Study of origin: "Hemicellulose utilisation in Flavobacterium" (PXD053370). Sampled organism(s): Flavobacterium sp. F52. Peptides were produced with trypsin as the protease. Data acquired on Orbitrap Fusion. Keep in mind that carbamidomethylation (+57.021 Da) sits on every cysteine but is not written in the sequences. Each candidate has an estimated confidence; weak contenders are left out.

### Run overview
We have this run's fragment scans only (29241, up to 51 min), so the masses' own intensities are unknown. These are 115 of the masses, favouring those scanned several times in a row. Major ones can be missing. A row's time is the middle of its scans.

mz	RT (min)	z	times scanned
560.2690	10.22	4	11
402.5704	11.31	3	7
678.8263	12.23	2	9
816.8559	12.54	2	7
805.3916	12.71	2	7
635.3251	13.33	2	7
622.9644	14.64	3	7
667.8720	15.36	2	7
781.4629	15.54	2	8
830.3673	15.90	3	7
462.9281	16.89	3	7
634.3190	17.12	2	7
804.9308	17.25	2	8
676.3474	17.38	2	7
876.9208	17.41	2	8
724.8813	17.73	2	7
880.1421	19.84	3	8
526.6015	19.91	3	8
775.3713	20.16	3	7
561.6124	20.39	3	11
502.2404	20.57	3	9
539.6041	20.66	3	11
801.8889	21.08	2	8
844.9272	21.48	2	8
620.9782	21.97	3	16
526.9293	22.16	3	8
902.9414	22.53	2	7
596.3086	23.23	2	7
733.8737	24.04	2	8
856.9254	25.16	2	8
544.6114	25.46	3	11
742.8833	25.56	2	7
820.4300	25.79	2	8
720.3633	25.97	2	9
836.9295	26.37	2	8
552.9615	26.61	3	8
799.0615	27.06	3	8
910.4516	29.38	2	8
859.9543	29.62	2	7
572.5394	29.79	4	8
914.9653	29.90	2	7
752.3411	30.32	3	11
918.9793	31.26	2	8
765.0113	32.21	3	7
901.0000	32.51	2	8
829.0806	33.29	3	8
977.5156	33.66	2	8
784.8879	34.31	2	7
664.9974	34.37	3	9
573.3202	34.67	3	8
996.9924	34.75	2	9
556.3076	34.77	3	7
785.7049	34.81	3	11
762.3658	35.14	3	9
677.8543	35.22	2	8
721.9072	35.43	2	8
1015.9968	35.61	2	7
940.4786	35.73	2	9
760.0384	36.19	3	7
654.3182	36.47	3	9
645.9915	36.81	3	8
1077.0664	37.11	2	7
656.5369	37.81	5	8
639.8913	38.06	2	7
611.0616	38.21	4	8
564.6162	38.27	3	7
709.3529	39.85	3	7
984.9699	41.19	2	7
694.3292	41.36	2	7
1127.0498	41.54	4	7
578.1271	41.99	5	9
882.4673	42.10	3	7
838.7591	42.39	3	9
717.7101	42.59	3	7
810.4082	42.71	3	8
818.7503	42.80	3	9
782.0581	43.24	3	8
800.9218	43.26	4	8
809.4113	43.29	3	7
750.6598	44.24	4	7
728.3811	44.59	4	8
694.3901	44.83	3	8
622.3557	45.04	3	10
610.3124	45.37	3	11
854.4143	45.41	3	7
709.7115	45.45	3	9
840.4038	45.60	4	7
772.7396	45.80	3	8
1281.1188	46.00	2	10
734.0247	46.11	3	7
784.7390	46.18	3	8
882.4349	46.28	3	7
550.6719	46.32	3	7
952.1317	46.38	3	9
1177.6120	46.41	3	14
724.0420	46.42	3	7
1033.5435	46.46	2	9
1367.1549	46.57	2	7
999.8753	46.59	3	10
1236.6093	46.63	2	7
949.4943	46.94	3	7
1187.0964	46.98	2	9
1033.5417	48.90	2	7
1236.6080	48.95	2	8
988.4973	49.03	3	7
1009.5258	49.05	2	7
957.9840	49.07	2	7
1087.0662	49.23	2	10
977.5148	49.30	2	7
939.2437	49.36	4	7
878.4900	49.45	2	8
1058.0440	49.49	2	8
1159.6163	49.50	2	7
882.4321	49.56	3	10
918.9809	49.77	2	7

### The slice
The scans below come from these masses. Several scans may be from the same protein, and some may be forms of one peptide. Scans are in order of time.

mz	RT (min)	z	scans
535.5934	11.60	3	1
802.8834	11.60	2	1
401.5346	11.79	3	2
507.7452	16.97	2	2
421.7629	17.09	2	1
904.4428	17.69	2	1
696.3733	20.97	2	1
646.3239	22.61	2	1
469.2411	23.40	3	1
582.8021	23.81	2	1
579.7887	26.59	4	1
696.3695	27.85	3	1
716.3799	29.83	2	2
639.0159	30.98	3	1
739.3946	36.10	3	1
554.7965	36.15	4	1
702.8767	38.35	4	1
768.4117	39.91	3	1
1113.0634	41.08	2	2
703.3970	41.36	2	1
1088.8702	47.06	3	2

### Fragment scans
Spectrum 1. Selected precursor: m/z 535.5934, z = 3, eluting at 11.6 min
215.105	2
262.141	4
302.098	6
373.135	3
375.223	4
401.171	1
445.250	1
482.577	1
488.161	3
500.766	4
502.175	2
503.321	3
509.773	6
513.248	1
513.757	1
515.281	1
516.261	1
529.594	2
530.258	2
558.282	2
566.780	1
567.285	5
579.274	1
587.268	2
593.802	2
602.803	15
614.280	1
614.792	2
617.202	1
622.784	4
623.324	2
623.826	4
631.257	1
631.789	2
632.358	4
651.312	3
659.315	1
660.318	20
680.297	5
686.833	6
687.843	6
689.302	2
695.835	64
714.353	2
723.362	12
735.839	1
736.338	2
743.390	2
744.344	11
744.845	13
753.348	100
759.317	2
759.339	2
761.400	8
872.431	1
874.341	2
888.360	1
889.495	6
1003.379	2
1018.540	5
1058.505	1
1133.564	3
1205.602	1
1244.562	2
Best hit: VDADADEKEEKLDK
Match confidence: secure, 99%
Other candidates: none in contention
Interpreted peaks:
215.105,b2
262.141,y2
302.098,internal DAD
373.135,internal DADA
375.223,y3
445.250,y7 2+
500.766,y8-H2O 2+
503.321,y4
509.773,y8 2+
515.281,internal KEEK
529.594,precursor-H2O 3+
558.282,y9-H2O 2+
567.285,y9 2+
593.802,y10-H2O 2+
602.803,y10 2+
632.358,y5
651.312,y11-H2O 2+
660.318,y11 2+
686.833,y12-H2O 2+
695.835,y12 2+
743.390,y6-H2O
744.344,y13-H2O 2+
744.845,y13-H2O 2+ 13C
753.348,y13 2+
761.400,y6
889.495,y7
1018.540,y8
1133.564,y9

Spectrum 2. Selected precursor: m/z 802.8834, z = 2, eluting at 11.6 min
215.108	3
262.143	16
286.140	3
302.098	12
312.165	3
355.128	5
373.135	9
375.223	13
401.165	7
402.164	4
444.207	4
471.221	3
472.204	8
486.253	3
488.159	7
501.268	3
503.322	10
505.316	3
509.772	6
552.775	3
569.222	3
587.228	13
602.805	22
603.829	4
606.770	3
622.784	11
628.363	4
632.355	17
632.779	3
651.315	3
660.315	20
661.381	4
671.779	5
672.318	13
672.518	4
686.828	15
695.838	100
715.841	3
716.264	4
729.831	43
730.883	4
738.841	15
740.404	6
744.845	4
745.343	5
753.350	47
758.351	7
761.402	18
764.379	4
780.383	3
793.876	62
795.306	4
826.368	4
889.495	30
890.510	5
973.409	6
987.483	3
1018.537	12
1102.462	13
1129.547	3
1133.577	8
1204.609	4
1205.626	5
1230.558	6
Same neutral mass as scan 1, at another charge and at about the same time. Recurring here: scan 1's y7, y8, y8 2+, y9, y10 2+, y11 2+, y12 2+ and y13 2+.
Best hit: VDADADEKEEKLDK
Match confidence: secure, 99%
Other candidates: none in contention
Interpreted peaks:
262.143,y2
286.140,b3
302.098,internal DAD
373.135,internal DADA
375.223,y3
401.165,b4
444.207,a5
472.204,b5
486.253,internal EKLD
503.322,y4
509.772,y8 2+
569.222,b6-H2O
587.228,b6
602.805,y10 2+
606.770,b11-H2O 2+
632.355,y5
651.315,y11-H2O 2+
660.315,y11 2+
672.318,b12 2+
686.828,y12-H2O 2+
695.838,y12 2+
716.264,b7
729.831,b13 2+
744.845,y13-NH3 2+
745.343,y13-NH3 2+ 13C
753.350,y13 2+
761.402,y6
793.876,precursor-H2O 2+
889.495,y7
973.409,b9
1018.537,y8
1102.462,b10
1133.577,y9
1204.609,y10
1230.558,b11

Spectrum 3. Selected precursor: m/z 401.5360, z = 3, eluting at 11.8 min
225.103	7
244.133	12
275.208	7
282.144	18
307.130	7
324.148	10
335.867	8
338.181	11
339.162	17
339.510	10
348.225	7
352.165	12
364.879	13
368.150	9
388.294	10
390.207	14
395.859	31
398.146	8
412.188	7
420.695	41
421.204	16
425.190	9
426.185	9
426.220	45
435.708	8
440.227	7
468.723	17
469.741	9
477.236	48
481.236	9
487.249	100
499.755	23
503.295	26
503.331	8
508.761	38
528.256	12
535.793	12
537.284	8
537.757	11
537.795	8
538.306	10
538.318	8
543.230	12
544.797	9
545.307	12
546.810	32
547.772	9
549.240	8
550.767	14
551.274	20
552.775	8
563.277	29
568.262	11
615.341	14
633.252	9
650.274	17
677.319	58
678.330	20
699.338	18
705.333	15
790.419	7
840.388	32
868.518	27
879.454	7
Best hit: TFIYNHHNR as its M+1 isotope
Match confidence: probable, 90%
Other candidates: none in contention
Interpreted peaks:
282.144,y4 2+
339.162,y5 2+
412.188,y6-NH3 2+
420.695,y6 2+
426.220,y3
468.723,y7-NH3 2+
477.236,y7 2+
528.256,internal IYNH
550.767,y8 2+
551.274,y8 2+ 13C
563.277,y4
677.319,y5
840.388,y6
Probably mixed in: WHTYKPNEK, charge 3, m/z 401.54; its peaks: b3 425.190, y4 487.249, y5 615.341, y7 879.454

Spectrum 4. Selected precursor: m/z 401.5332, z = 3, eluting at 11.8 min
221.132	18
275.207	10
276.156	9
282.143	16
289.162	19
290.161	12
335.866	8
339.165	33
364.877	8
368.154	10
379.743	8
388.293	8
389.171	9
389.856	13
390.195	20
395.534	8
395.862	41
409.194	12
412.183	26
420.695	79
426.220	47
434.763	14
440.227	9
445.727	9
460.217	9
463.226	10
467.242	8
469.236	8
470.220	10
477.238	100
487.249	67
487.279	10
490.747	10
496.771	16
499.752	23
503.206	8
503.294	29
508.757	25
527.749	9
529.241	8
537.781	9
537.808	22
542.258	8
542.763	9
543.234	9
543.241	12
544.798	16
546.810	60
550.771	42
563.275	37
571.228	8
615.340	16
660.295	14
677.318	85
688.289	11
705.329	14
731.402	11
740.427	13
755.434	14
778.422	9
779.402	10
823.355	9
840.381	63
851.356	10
Best hit: WHTYKPNEK
Match confidence: probable, 90%
Other candidates: none in contention
Interpreted peaks:
276.156,y2
390.195,y3
395.534,precursor-H2O 3+
395.862,precursor-NH3 3+
440.227,y7 2+
469.236,y4-H2O
470.220,y4-NH3
487.249,y4
499.752,y8-H2O 2+
508.757,y8 2+
615.340,y5
Probably mixed in: TFIYNHHNR, charge 3, m/z 401.20; its peaks: y2 289.162, y3 426.220, y4 563.275, y5 677.318, y6 840.381

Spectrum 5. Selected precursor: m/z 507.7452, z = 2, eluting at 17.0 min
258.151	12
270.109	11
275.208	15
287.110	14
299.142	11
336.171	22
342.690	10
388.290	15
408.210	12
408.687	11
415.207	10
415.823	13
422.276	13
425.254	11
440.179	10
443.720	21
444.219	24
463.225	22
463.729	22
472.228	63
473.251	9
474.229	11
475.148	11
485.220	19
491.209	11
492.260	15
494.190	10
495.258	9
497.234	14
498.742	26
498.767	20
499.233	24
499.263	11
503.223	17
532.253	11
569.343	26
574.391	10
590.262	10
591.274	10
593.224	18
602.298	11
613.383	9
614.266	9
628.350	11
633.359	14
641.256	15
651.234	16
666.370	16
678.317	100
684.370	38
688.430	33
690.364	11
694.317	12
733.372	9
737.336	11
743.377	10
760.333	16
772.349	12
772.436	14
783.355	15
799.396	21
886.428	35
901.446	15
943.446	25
Best hit: AGSDDFFKK
Match confidence: secure, 99%
Other candidates: none in contention
Interpreted peaks:
275.208,y2
342.690,y5 2+
422.276,y3
443.720,y7 2+
463.225,y8-H2O 2+
463.729,y8-H2O 2+ 13C
472.228,y8 2+
498.742,precursor-H2O 2+
499.233,precursor-NH3 2+
569.343,y4
593.224,b6
684.370,y5
799.396,y6
886.428,y7
943.446,y8

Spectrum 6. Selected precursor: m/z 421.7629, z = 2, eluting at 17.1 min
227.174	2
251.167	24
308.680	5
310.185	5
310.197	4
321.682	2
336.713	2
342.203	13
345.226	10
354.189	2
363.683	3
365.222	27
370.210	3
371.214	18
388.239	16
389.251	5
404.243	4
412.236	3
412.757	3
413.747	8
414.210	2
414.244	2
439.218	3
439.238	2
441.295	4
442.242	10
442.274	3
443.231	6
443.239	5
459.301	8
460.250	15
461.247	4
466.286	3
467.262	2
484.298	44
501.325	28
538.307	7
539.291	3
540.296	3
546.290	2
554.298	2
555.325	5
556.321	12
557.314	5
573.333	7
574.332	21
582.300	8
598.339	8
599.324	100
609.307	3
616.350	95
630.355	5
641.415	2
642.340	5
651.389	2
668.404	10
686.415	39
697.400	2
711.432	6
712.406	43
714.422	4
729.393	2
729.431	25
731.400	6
Best hit: LIDLGRR
Match confidence: favoured, 65%
Other candidates: none in contention
Interpreted peaks:
227.174,b2
251.167,y4 2+
308.680,y5 2+
342.203,b3
365.222,y6 2+
371.214,y3-NH3
388.239,y3
412.757,precursor-H2O 2+
442.242,internal DLGR
484.298,y4-NH3
501.325,y4
598.339,y5-H2O
599.324,y5-NH3
616.350,y5
651.389,b6-NH3
668.404,b6
711.432,y6-H2O
712.406,y6-NH3
729.431,y6

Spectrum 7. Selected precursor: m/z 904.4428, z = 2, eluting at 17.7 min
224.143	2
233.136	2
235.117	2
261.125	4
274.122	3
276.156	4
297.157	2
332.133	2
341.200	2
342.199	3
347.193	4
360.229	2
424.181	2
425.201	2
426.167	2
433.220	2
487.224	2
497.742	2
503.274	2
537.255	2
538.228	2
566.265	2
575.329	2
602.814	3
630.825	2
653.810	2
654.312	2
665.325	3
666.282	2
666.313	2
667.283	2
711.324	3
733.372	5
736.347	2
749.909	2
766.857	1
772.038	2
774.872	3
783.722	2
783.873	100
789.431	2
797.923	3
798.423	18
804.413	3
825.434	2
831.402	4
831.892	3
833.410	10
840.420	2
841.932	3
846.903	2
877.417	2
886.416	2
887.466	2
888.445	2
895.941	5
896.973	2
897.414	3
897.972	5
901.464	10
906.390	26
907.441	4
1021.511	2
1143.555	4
Best hit: AAVPYYGGQPAKEEAEK
Match confidence: secure, 99%
Other candidates: none in contention
Interpreted peaks:
224.143,b3-H2O
261.125,internal PY
276.156,y2
297.157,internal QPA
347.193,y3
538.228,internal PYYGG
653.810,y12 2+
654.312,y12 2+ 13C
665.325,b6
733.372,y6
766.857,b15 2+
774.872,y14-H2O 2+
783.873,y14 2+
804.413,y7
831.402,b16 2+
833.410,y15 2+
895.941,precursor-NH3 2+
901.464,y8
907.441,b9
1143.555,y11

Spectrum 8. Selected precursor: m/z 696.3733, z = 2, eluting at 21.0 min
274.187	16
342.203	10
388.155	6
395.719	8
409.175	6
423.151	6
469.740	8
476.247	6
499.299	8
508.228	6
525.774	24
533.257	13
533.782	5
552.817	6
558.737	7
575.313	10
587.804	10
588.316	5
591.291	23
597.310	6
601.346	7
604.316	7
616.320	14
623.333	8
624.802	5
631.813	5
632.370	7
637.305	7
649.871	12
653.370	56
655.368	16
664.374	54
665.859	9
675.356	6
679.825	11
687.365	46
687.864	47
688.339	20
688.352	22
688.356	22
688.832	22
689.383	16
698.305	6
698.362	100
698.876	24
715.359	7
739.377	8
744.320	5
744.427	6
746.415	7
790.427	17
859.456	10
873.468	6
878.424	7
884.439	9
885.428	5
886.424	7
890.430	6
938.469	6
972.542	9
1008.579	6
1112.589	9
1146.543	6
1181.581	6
Best hit: EIVIM(+15.99)HPGPINR
Match confidence: probable, 90%
Other candidates: none in contention
Interpreted peaks:
342.203,b3
395.719,y7 2+
499.299,y4
525.774,y9 2+
575.313,y10 2+
623.333,y11-NH3 2+
653.370,y6
664.374,precursor-CH4SO 2+
687.365,precursor-H2O 2+
687.864,precursor-NH3 2+
739.377,b6
790.427,y7
873.468,y8-CH4SO

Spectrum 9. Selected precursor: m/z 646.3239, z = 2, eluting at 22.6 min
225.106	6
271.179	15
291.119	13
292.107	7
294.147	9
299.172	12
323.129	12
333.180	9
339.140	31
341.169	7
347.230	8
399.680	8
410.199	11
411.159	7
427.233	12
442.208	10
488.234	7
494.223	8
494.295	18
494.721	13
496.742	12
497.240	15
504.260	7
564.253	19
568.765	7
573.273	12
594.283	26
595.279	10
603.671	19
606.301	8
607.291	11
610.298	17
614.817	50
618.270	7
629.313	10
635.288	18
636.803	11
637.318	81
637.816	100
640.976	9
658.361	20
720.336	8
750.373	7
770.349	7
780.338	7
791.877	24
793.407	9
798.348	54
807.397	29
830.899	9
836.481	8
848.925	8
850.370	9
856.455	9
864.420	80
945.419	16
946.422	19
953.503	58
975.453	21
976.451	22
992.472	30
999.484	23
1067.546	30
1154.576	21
Best hit: HSNPGAAYFLSK
Match confidence: secure, 99%
Other candidates: none in contention
Interpreted peaks:
339.140,b3
347.230,y3
399.680,b8 2+
494.295,y4
564.253,b6
573.273,b11 2+
607.291,a7
618.270,b7-NH3
635.288,b7
637.318,precursor-H2O 2+
637.816,precursor-NH3 2+
780.338,b8-H2O
798.348,b8
856.455,y8
945.419,b9
953.503,y9
1067.546,y10
1154.576,y11
Probably mixed in: AGGLQGGGVNFDAK, charge 2, m/z 645.82; its peaks: b4 299.172, y5 594.283, y7 750.373, y8 807.397, y9 864.420, y10 992.472

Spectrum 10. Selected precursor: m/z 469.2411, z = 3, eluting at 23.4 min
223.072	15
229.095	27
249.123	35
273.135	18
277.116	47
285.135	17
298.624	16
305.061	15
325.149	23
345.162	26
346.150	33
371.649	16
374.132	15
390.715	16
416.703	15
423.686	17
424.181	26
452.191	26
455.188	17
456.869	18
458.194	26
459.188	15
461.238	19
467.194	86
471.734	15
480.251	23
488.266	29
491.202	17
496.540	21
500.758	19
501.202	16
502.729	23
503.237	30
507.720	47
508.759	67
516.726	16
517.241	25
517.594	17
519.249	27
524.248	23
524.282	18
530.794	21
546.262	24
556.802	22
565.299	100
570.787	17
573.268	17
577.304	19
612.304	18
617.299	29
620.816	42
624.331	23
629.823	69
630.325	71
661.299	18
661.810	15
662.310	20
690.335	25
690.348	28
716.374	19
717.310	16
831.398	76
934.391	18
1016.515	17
Best hit: FELGKDVEFHGK
Match confidence: secure, 99%
Other candidates: none in contention
Interpreted peaks:
249.123,a2
277.116,b2
471.734,y8-NH3 2+
480.251,y8 2+
488.266,y4
508.759,y9 2+
565.299,y10 2+
617.299,y5
620.816,y11-H2O 2+
629.823,y11 2+
630.325,y11 2+ 13C
690.348,b6
716.374,y6
831.398,y7
1016.515,y9

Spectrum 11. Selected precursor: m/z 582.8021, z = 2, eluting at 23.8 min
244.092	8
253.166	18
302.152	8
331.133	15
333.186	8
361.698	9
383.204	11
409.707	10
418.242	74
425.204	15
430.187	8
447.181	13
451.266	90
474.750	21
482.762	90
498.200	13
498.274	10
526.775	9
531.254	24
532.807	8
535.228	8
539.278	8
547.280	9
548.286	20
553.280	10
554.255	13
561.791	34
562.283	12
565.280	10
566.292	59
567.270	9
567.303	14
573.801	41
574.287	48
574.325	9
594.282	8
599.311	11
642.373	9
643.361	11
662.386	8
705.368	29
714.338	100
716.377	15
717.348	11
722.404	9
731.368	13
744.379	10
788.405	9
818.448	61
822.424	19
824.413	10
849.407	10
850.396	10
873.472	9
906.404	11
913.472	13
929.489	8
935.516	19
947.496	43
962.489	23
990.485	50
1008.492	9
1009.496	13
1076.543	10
Best hit: AEELRDYLR
Match confidence: secure, 99%
Other candidates: none in contention
Interpreted peaks:
361.698,y5 2+
418.242,y6 2+
425.204,b4-H2O
451.266,y3
482.762,y7 2+
547.280,y8 2+
548.286,y4-H2O
566.292,y4
573.801,precursor-H2O 2+
574.287,precursor-NH3 2+
599.311,b5
705.368,y5-NH3
714.338,b6
818.448,y6-NH3
947.496,y7-NH3
962.489,a8
990.485,b8
1076.543,y8-NH3

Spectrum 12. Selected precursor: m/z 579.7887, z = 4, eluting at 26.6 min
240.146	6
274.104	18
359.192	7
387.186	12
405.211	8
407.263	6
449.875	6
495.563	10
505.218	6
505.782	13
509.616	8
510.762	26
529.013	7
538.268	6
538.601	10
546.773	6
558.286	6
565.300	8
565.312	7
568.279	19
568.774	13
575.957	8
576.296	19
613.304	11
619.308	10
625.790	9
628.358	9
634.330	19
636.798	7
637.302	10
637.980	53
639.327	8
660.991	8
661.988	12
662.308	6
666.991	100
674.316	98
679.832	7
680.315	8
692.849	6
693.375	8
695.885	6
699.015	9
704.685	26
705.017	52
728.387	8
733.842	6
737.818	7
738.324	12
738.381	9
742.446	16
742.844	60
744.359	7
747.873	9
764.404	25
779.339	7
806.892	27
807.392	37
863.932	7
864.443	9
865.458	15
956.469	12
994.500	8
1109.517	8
Best hit: GFISGEIKHPDDLAENDFRR
Match confidence: secure, 99%
Other candidates: none in contention
Interpreted peaks:
274.104,internal SGE
387.186,internal ISGE
405.211,b4
449.875,y11 3+
495.563,y12 3+
510.762,y8 2+
538.268,y13 3+
538.601,y13 3+ 13C
568.279,y9 2+
575.957,y14 3+
625.790,y10 2+
637.980,y16 3+
666.991,y17 3+
674.316,y11 2+
704.685,y18 3+
705.017,y18 3+ 13C
733.842,y12-H2O 2+
742.844,y12 2+
806.892,y13 2+
807.392,y13 2+ 13C
956.469,y16 2+

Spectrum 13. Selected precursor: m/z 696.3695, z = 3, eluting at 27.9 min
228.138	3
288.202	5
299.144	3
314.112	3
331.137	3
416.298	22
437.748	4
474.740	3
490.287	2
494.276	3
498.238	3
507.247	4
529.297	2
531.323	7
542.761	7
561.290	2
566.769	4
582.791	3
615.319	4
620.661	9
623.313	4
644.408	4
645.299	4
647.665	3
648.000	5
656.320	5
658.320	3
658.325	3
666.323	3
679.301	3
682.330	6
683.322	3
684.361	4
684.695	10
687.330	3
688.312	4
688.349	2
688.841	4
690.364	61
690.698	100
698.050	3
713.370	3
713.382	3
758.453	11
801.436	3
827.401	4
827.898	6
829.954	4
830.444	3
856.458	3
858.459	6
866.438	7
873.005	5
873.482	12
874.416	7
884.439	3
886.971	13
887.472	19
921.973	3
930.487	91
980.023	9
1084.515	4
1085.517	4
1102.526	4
Best hit: QVSGGGGRPSFAIDNLDIRK
Match confidence: secure, 99%
Other candidates: none in contention
Interpreted peaks:
228.138,b2
416.298,y3
507.247,b11-NH3 2+
529.297,y9 2+
531.323,y4
542.761,b12-NH3 2+
620.661,y18 3+
644.408,y5
656.320,b14-H2O 2+
682.330,b8-NH3
690.364,precursor-H2O 3+
690.698,precursor-NH3 3+
758.453,y6
801.436,y14 2+
827.401,b17-H2O 2+
827.898,b17-NH3 2+
829.954,y15 2+
856.458,y7-NH3
858.459,y16 2+
873.482,y7
884.439,b18-NH3 2+
886.971,y17 2+
887.472,y17 2+ 13C
921.973,y18-NH3 2+
930.487,y18 2+
980.023,y19 2+
1084.515,b12-NH3
1085.517,b12-NH3 13C

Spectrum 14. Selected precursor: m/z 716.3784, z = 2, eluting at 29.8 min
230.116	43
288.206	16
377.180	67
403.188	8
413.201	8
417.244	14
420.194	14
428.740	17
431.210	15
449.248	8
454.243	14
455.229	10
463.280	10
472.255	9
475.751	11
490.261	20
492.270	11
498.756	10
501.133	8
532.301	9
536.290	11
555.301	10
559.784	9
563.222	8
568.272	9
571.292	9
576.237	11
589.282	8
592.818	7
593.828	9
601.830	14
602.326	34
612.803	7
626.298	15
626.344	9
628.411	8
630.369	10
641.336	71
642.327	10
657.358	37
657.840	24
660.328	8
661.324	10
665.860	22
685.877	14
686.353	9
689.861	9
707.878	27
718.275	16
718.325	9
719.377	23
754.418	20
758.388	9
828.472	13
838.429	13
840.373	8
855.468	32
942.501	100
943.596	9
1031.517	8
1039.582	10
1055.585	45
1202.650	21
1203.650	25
Best hit: TQFISTISHELR
Match confidence: secure, 99%
Other candidates: none in contention
Interpreted peaks:
230.116,b2
288.206,y2
377.180,b3
417.244,y3
472.255,b4-H2O
490.261,b4
536.290,y4-H2O
592.818,y10-H2O 2+
601.830,y10 2+
641.336,y5
660.328,b6-H2O
661.324,b6-NH3
665.860,y11 2+
707.878,precursor-NH3 2+
754.418,y6
855.468,y7
942.501,y8
1055.585,y9
1202.650,y10
1203.650,y10 13C

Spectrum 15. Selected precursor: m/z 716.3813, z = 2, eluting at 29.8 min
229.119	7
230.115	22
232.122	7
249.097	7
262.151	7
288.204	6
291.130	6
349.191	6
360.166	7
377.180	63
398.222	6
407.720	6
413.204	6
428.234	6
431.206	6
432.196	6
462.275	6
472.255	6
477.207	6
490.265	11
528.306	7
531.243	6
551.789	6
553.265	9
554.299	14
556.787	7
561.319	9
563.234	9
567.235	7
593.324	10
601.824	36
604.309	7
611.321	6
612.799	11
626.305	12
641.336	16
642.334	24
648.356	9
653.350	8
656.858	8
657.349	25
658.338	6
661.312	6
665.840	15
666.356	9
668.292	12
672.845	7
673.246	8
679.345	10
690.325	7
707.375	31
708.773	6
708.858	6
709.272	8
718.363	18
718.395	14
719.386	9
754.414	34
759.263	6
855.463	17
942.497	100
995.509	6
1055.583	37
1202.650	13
The same precursor as scan 14 and at about the same time. The peaks in common include scan 14's y2, y5, y6, y7, y8, y9, y10 and y10 2+.
Best hit: TQFISTISHELR
Match confidence: secure, 99%
Other candidates: none in contention
Interpreted peaks:
230.115,b2
288.204,y2
349.191,a3
377.180,b3
428.234,y7 2+
472.255,b4-H2O
490.265,b4
528.306,y9 2+
554.299,y4
593.324,y10-NH3 2+
601.824,y10 2+
641.336,y5
656.858,y11-H2O 2+
657.349,y11-NH3 2+
661.312,b6-NH3
707.375,precursor-H2O 2+
754.414,y6
855.463,y7
942.497,y8
1055.583,y9
1202.650,y10

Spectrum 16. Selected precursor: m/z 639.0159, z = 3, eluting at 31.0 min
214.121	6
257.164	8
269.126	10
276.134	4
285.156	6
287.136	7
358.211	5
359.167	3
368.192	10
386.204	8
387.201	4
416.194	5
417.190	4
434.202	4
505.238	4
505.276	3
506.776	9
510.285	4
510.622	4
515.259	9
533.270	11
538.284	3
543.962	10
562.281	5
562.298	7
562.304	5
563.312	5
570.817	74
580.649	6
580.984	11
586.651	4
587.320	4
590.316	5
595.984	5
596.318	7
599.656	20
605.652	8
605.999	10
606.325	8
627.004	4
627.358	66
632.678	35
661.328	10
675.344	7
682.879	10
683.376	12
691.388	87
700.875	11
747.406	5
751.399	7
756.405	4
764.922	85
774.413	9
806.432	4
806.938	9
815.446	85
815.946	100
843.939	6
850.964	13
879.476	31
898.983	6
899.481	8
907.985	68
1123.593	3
Best hit: unknown
Some peaks fit a peptide that may have been co-isolated: VGGATFQIPMQIRPDRK, charge 3, m/z 638.68; its peaks: b3 214.121, b4 285.156, b5 386.204, b6 533.270, b7 661.328, b8 774.413

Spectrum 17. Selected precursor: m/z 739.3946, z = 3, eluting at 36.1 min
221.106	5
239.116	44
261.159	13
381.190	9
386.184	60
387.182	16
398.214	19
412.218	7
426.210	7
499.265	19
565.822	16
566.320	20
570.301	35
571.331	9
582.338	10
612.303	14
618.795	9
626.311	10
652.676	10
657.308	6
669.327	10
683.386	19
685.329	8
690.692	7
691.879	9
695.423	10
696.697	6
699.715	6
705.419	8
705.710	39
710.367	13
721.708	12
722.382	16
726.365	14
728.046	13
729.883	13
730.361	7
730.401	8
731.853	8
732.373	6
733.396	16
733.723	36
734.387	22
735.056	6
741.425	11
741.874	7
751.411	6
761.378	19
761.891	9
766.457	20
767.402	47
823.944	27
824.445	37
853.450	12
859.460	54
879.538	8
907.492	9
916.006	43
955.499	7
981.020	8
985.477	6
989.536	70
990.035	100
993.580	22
Best hit: THFIAIGGSAMHNLALALHNK
Match confidence: secure, 98%
Other candidates: none in contention
Interpreted peaks:
221.106,b2-H2O
239.116,b2
261.159,y2
381.190,y3-NH3
386.184,b3
398.214,y3
499.265,b4
565.822,y10 2+
566.320,y10 2+ 13C
570.301,b5
582.338,y5
612.303,b12 2+
669.327,b13 2+
683.386,b6
695.423,y6
705.710,y20 3+
710.367,y13 2+
729.883,y14-H2O 2+
733.396,precursor-H2O 3+
733.723,precursor-NH3 3+
761.378,b15 2+
766.457,y7
767.402,y15 2+
823.944,y16 2+
824.445,y16 2+ 13C
853.450,b17 2+
859.460,y17 2+
879.538,y8
907.492,y18-NH3 2+
916.006,y18 2+
955.499,b10
981.020,y19-NH3 2+
989.536,y19 2+
990.035,y19 2+ 13C
993.580,y9

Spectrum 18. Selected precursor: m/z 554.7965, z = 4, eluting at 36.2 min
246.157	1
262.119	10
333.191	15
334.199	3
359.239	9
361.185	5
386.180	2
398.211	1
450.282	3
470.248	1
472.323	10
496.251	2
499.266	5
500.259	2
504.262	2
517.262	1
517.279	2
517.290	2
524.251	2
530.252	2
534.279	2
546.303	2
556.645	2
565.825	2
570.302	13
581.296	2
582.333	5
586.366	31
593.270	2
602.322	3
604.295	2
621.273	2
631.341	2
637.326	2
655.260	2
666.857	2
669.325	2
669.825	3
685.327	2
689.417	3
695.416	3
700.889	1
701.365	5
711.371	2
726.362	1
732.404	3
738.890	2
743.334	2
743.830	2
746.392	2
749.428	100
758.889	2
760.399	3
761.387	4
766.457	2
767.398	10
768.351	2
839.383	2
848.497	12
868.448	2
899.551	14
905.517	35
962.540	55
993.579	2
The same neutral mass as scan 17, in a different charge state and at about the same time. Recurring here: scan 17's b15 2+, y3, y5, y6, y7, y9, y10 2+ and y15 2+.
Best hit: THFIAIGGSAMHNLALALHNK
Match confidence: secure, 98%
Other candidates: none in contention
Interpreted peaks:
333.191,b6-H2O 2+
386.180,b3
398.211,y3
499.266,b4
565.825,y10 2+
570.302,b5
582.333,y5
631.341,y11 2+
666.857,y12 2+
669.325,b13 2+
695.416,y6
701.365,y13-H2O 2+
738.890,y14 2+
749.428,y7-NH3
758.889,y15-NH3 2+
761.387,b15 2+
766.457,y7
767.398,y15 2+
993.579,y9
Probably mixed in: FGGVYNILAR, charge 2, m/z 555.30; its peaks: y2 246.157, b3 262.119, y3 359.239, b4 361.185, y4 472.323, b5 524.251, y5 586.366, y7 848.497, y8 905.517, y9 962.540

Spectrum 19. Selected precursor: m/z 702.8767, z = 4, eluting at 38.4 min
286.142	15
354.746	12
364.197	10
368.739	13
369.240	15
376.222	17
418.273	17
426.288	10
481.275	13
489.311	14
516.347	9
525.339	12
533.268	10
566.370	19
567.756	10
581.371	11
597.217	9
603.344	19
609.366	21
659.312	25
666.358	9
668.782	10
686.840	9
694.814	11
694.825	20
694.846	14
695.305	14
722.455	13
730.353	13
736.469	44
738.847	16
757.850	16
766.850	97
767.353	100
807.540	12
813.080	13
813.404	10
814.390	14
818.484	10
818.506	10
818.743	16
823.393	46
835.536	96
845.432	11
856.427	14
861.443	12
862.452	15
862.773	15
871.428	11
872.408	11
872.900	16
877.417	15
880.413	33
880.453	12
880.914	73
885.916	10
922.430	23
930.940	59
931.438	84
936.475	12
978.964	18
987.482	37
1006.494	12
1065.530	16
Best hit: IIKPNIGVLTNIGSAHDEGFENLTQK
Match confidence: secure, 99%
Other candidates: none in contention
Interpreted peaks:
368.739,b7 2+
376.222,y3
418.273,b8 2+
481.275,internal PNIGV
525.339,b10 2+
533.268,y9 2+
566.370,b5
603.344,y5
659.312,y11 2+
694.825,y12 2+
736.469,b7
757.850,y14-H2O 2+
766.850,y14 2+
767.353,y14 2+ 13C
807.540,a8
814.390,y15-H2O 2+
818.506,b8-NH3
818.743,y23 3+
823.393,y15 2+
835.536,b8
861.443,y24 3+
880.413,y16 2+
922.430,y17-NH3 2+
930.940,y17 2+
931.438,y17 2+ 13C
936.475,y8
978.964,y18-NH3 2+
987.482,y18 2+
1065.530,y9

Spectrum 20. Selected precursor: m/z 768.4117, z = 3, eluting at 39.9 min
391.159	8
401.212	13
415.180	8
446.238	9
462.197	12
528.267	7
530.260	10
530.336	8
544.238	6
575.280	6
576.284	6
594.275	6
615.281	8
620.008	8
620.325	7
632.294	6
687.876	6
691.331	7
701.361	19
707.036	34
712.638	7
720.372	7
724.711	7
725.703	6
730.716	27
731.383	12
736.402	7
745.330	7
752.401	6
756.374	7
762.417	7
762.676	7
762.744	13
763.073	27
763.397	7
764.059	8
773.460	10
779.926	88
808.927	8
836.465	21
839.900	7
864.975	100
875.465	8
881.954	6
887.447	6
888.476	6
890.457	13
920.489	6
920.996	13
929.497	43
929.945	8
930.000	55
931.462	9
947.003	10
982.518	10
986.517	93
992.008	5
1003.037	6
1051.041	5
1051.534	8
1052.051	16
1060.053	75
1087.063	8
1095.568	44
Best hit: IAFNEGISVEELLDKDNLKR
Match confidence: secure, 99%
Other candidates: none in contention
Interpreted peaks:
391.159,internal FNE
446.238,b4
462.197,internal AFNE
530.336,y4
575.280,b5
615.281,b6-NH3
632.294,b6
707.036,y18 3+
730.716,y19 3+
736.402,y12 2+
773.460,y6
779.926,y13 2+
836.465,y14 2+
864.975,y15 2+
887.447,b16 2+
920.489,y16-H2O 2+
929.497,y16 2+
930.000,y16 2+ 13C
986.517,y17 2+
992.008,b18-H2O 2+
1051.041,y18-H2O 2+
1051.534,y18-NH3 2+
1060.053,y18 2+
1087.063,y19-NH3 2+
1095.568,y19 2+

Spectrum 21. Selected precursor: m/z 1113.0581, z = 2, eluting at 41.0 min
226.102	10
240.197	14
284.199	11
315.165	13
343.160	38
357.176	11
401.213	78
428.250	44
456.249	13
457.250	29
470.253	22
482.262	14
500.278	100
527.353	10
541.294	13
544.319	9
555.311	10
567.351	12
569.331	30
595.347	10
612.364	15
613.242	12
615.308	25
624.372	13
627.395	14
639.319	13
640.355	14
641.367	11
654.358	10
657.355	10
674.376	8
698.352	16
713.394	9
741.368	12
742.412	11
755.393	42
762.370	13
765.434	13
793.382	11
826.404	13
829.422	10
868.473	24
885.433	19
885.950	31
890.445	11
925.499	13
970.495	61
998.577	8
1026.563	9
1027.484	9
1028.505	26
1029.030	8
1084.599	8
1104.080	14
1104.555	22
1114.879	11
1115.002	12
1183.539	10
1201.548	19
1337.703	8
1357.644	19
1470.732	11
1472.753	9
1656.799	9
Best hit: AVDGILADLGVSSHQFDVPER
Match confidence: secure, 99%
Other candidates: none in contention
Interpreted peaks:
284.199,internal GIL
315.165,a4
343.160,b4
357.176,internal ADLG
401.213,y3
428.250,a5
456.249,b5
500.278,y4
569.331,b6
615.308,y5
640.355,b7
755.393,b8
762.370,y6
793.382,y14 2+
868.473,b9
885.433,y16 2+
890.445,y7
925.499,b10
970.495,y18 2+
1027.484,y8
1104.555,precursor-NH3 2+
1183.539,y10-H2O
1201.548,y10
1357.644,y12
1470.732,y13
1656.799,y15

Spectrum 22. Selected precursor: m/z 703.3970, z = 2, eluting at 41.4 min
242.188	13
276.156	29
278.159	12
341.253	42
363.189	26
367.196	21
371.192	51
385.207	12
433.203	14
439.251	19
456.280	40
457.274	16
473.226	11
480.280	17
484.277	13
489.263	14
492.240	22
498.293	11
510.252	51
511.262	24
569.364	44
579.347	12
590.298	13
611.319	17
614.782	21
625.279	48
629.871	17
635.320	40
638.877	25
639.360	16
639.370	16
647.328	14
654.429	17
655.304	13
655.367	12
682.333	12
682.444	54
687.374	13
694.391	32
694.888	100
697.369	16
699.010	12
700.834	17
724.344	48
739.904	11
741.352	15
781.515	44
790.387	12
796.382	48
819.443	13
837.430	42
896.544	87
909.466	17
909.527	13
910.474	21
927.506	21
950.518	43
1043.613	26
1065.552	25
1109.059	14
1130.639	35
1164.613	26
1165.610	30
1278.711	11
Best hit: KLVDLLVDFSKE
Match confidence: secure, 99%
Other candidates: none in contention
Interpreted peaks:
242.188,b2
276.156,y2
341.253,b3
363.189,y3
439.251,b4-NH3
456.280,b4
492.240,y4-H2O
510.252,y4
569.364,b5
625.279,y5
629.871,b11 2+
639.360,y11 2+
682.444,b6
694.391,precursor-H2O 2+
694.888,precursor-NH3 2+
724.344,y6
781.515,b7
837.430,y7
896.544,b8
950.518,y8
1043.613,b9
1065.552,y9
1130.639,b10
1164.613,y10
1165.610,y10 13C

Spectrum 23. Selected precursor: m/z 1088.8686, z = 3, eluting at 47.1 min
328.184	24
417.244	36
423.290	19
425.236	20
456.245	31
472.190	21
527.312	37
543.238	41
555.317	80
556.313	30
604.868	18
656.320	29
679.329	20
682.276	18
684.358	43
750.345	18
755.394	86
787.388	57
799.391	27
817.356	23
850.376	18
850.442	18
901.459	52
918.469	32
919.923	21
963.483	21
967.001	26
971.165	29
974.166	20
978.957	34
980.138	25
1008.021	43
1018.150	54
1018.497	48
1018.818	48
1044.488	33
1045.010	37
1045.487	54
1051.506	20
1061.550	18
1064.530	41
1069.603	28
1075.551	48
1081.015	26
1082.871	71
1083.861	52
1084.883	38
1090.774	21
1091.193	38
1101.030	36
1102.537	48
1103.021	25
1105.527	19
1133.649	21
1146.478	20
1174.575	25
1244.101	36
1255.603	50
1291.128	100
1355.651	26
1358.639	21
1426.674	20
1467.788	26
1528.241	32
Best hit: LVDGGLEAYDAFNVVQHQMIDVAQAYLER
Match confidence: probable, 90%
Other candidates: none in contention
Interpreted peaks:
328.184,b3
417.244,y3
555.317,b6
684.358,b7
755.394,b8
787.388,y13 2+
850.442,y7
918.469,b9
978.957,b18 2+
1018.150,y27 3+
1044.488,b19 2+
1064.530,y9
1082.871,precursor-H2O 3+
1101.030,b20 2+
1255.603,y21 2+
1291.128,y22 2+
1355.651,y23 2+

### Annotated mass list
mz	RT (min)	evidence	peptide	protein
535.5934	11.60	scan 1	VDADADEKEEKLDK	-
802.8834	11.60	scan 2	VDADADEKEEKLDK	-
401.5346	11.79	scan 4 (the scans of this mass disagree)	WHTYKPNEK	-
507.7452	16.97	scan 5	AGSDDFFKK	-
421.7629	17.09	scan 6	LIDLGRR (uncertain)	-
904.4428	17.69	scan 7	AAVPYYGGQPAKEEAEK	-
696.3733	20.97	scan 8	EIVIM(+15.99)HPGPINR	pyrB
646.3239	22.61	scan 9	HSNPGAAYFLSK	pyrB
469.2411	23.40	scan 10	FELGKDVEFHGK	-
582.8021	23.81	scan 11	AEELRDYLR	-
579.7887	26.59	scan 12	GFISGEIKHPDDLAENDFRR	-
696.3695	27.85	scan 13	QVSGGGGRPSFAIDNLDIRK	-
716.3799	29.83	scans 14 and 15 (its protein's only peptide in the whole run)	TQFISTISHELR	histidine kinase (A0AAC9D192) (rests on one peptide)
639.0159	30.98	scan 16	unknown	-
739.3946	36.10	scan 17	THFIAIGGSAMHNLALALHNK	mpl
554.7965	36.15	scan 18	THFIAIGGSAMHNLALALHNK	mpl
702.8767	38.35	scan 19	IIKPNIGVLTNIGSAHDEGFENLTQK	-
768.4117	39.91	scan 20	IAFNEGISVEELLDKDNLKR	-
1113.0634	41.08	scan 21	AVDGILADLGVSSHQFDVPER	rsmH
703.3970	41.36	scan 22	KLVDLLVDFSKE	-
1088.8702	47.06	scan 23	LVDGGLEAYDAFNVVQHQMIDVAQAYLER	-

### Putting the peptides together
- Scans 8 and 9: 2 peptides of Aspartate carbamoyltransferase (pyrB, A0ABY0LSF1, Flavobacterium anhuiense). These scans cover residues 110-121 and 258-269 of its 309 residues.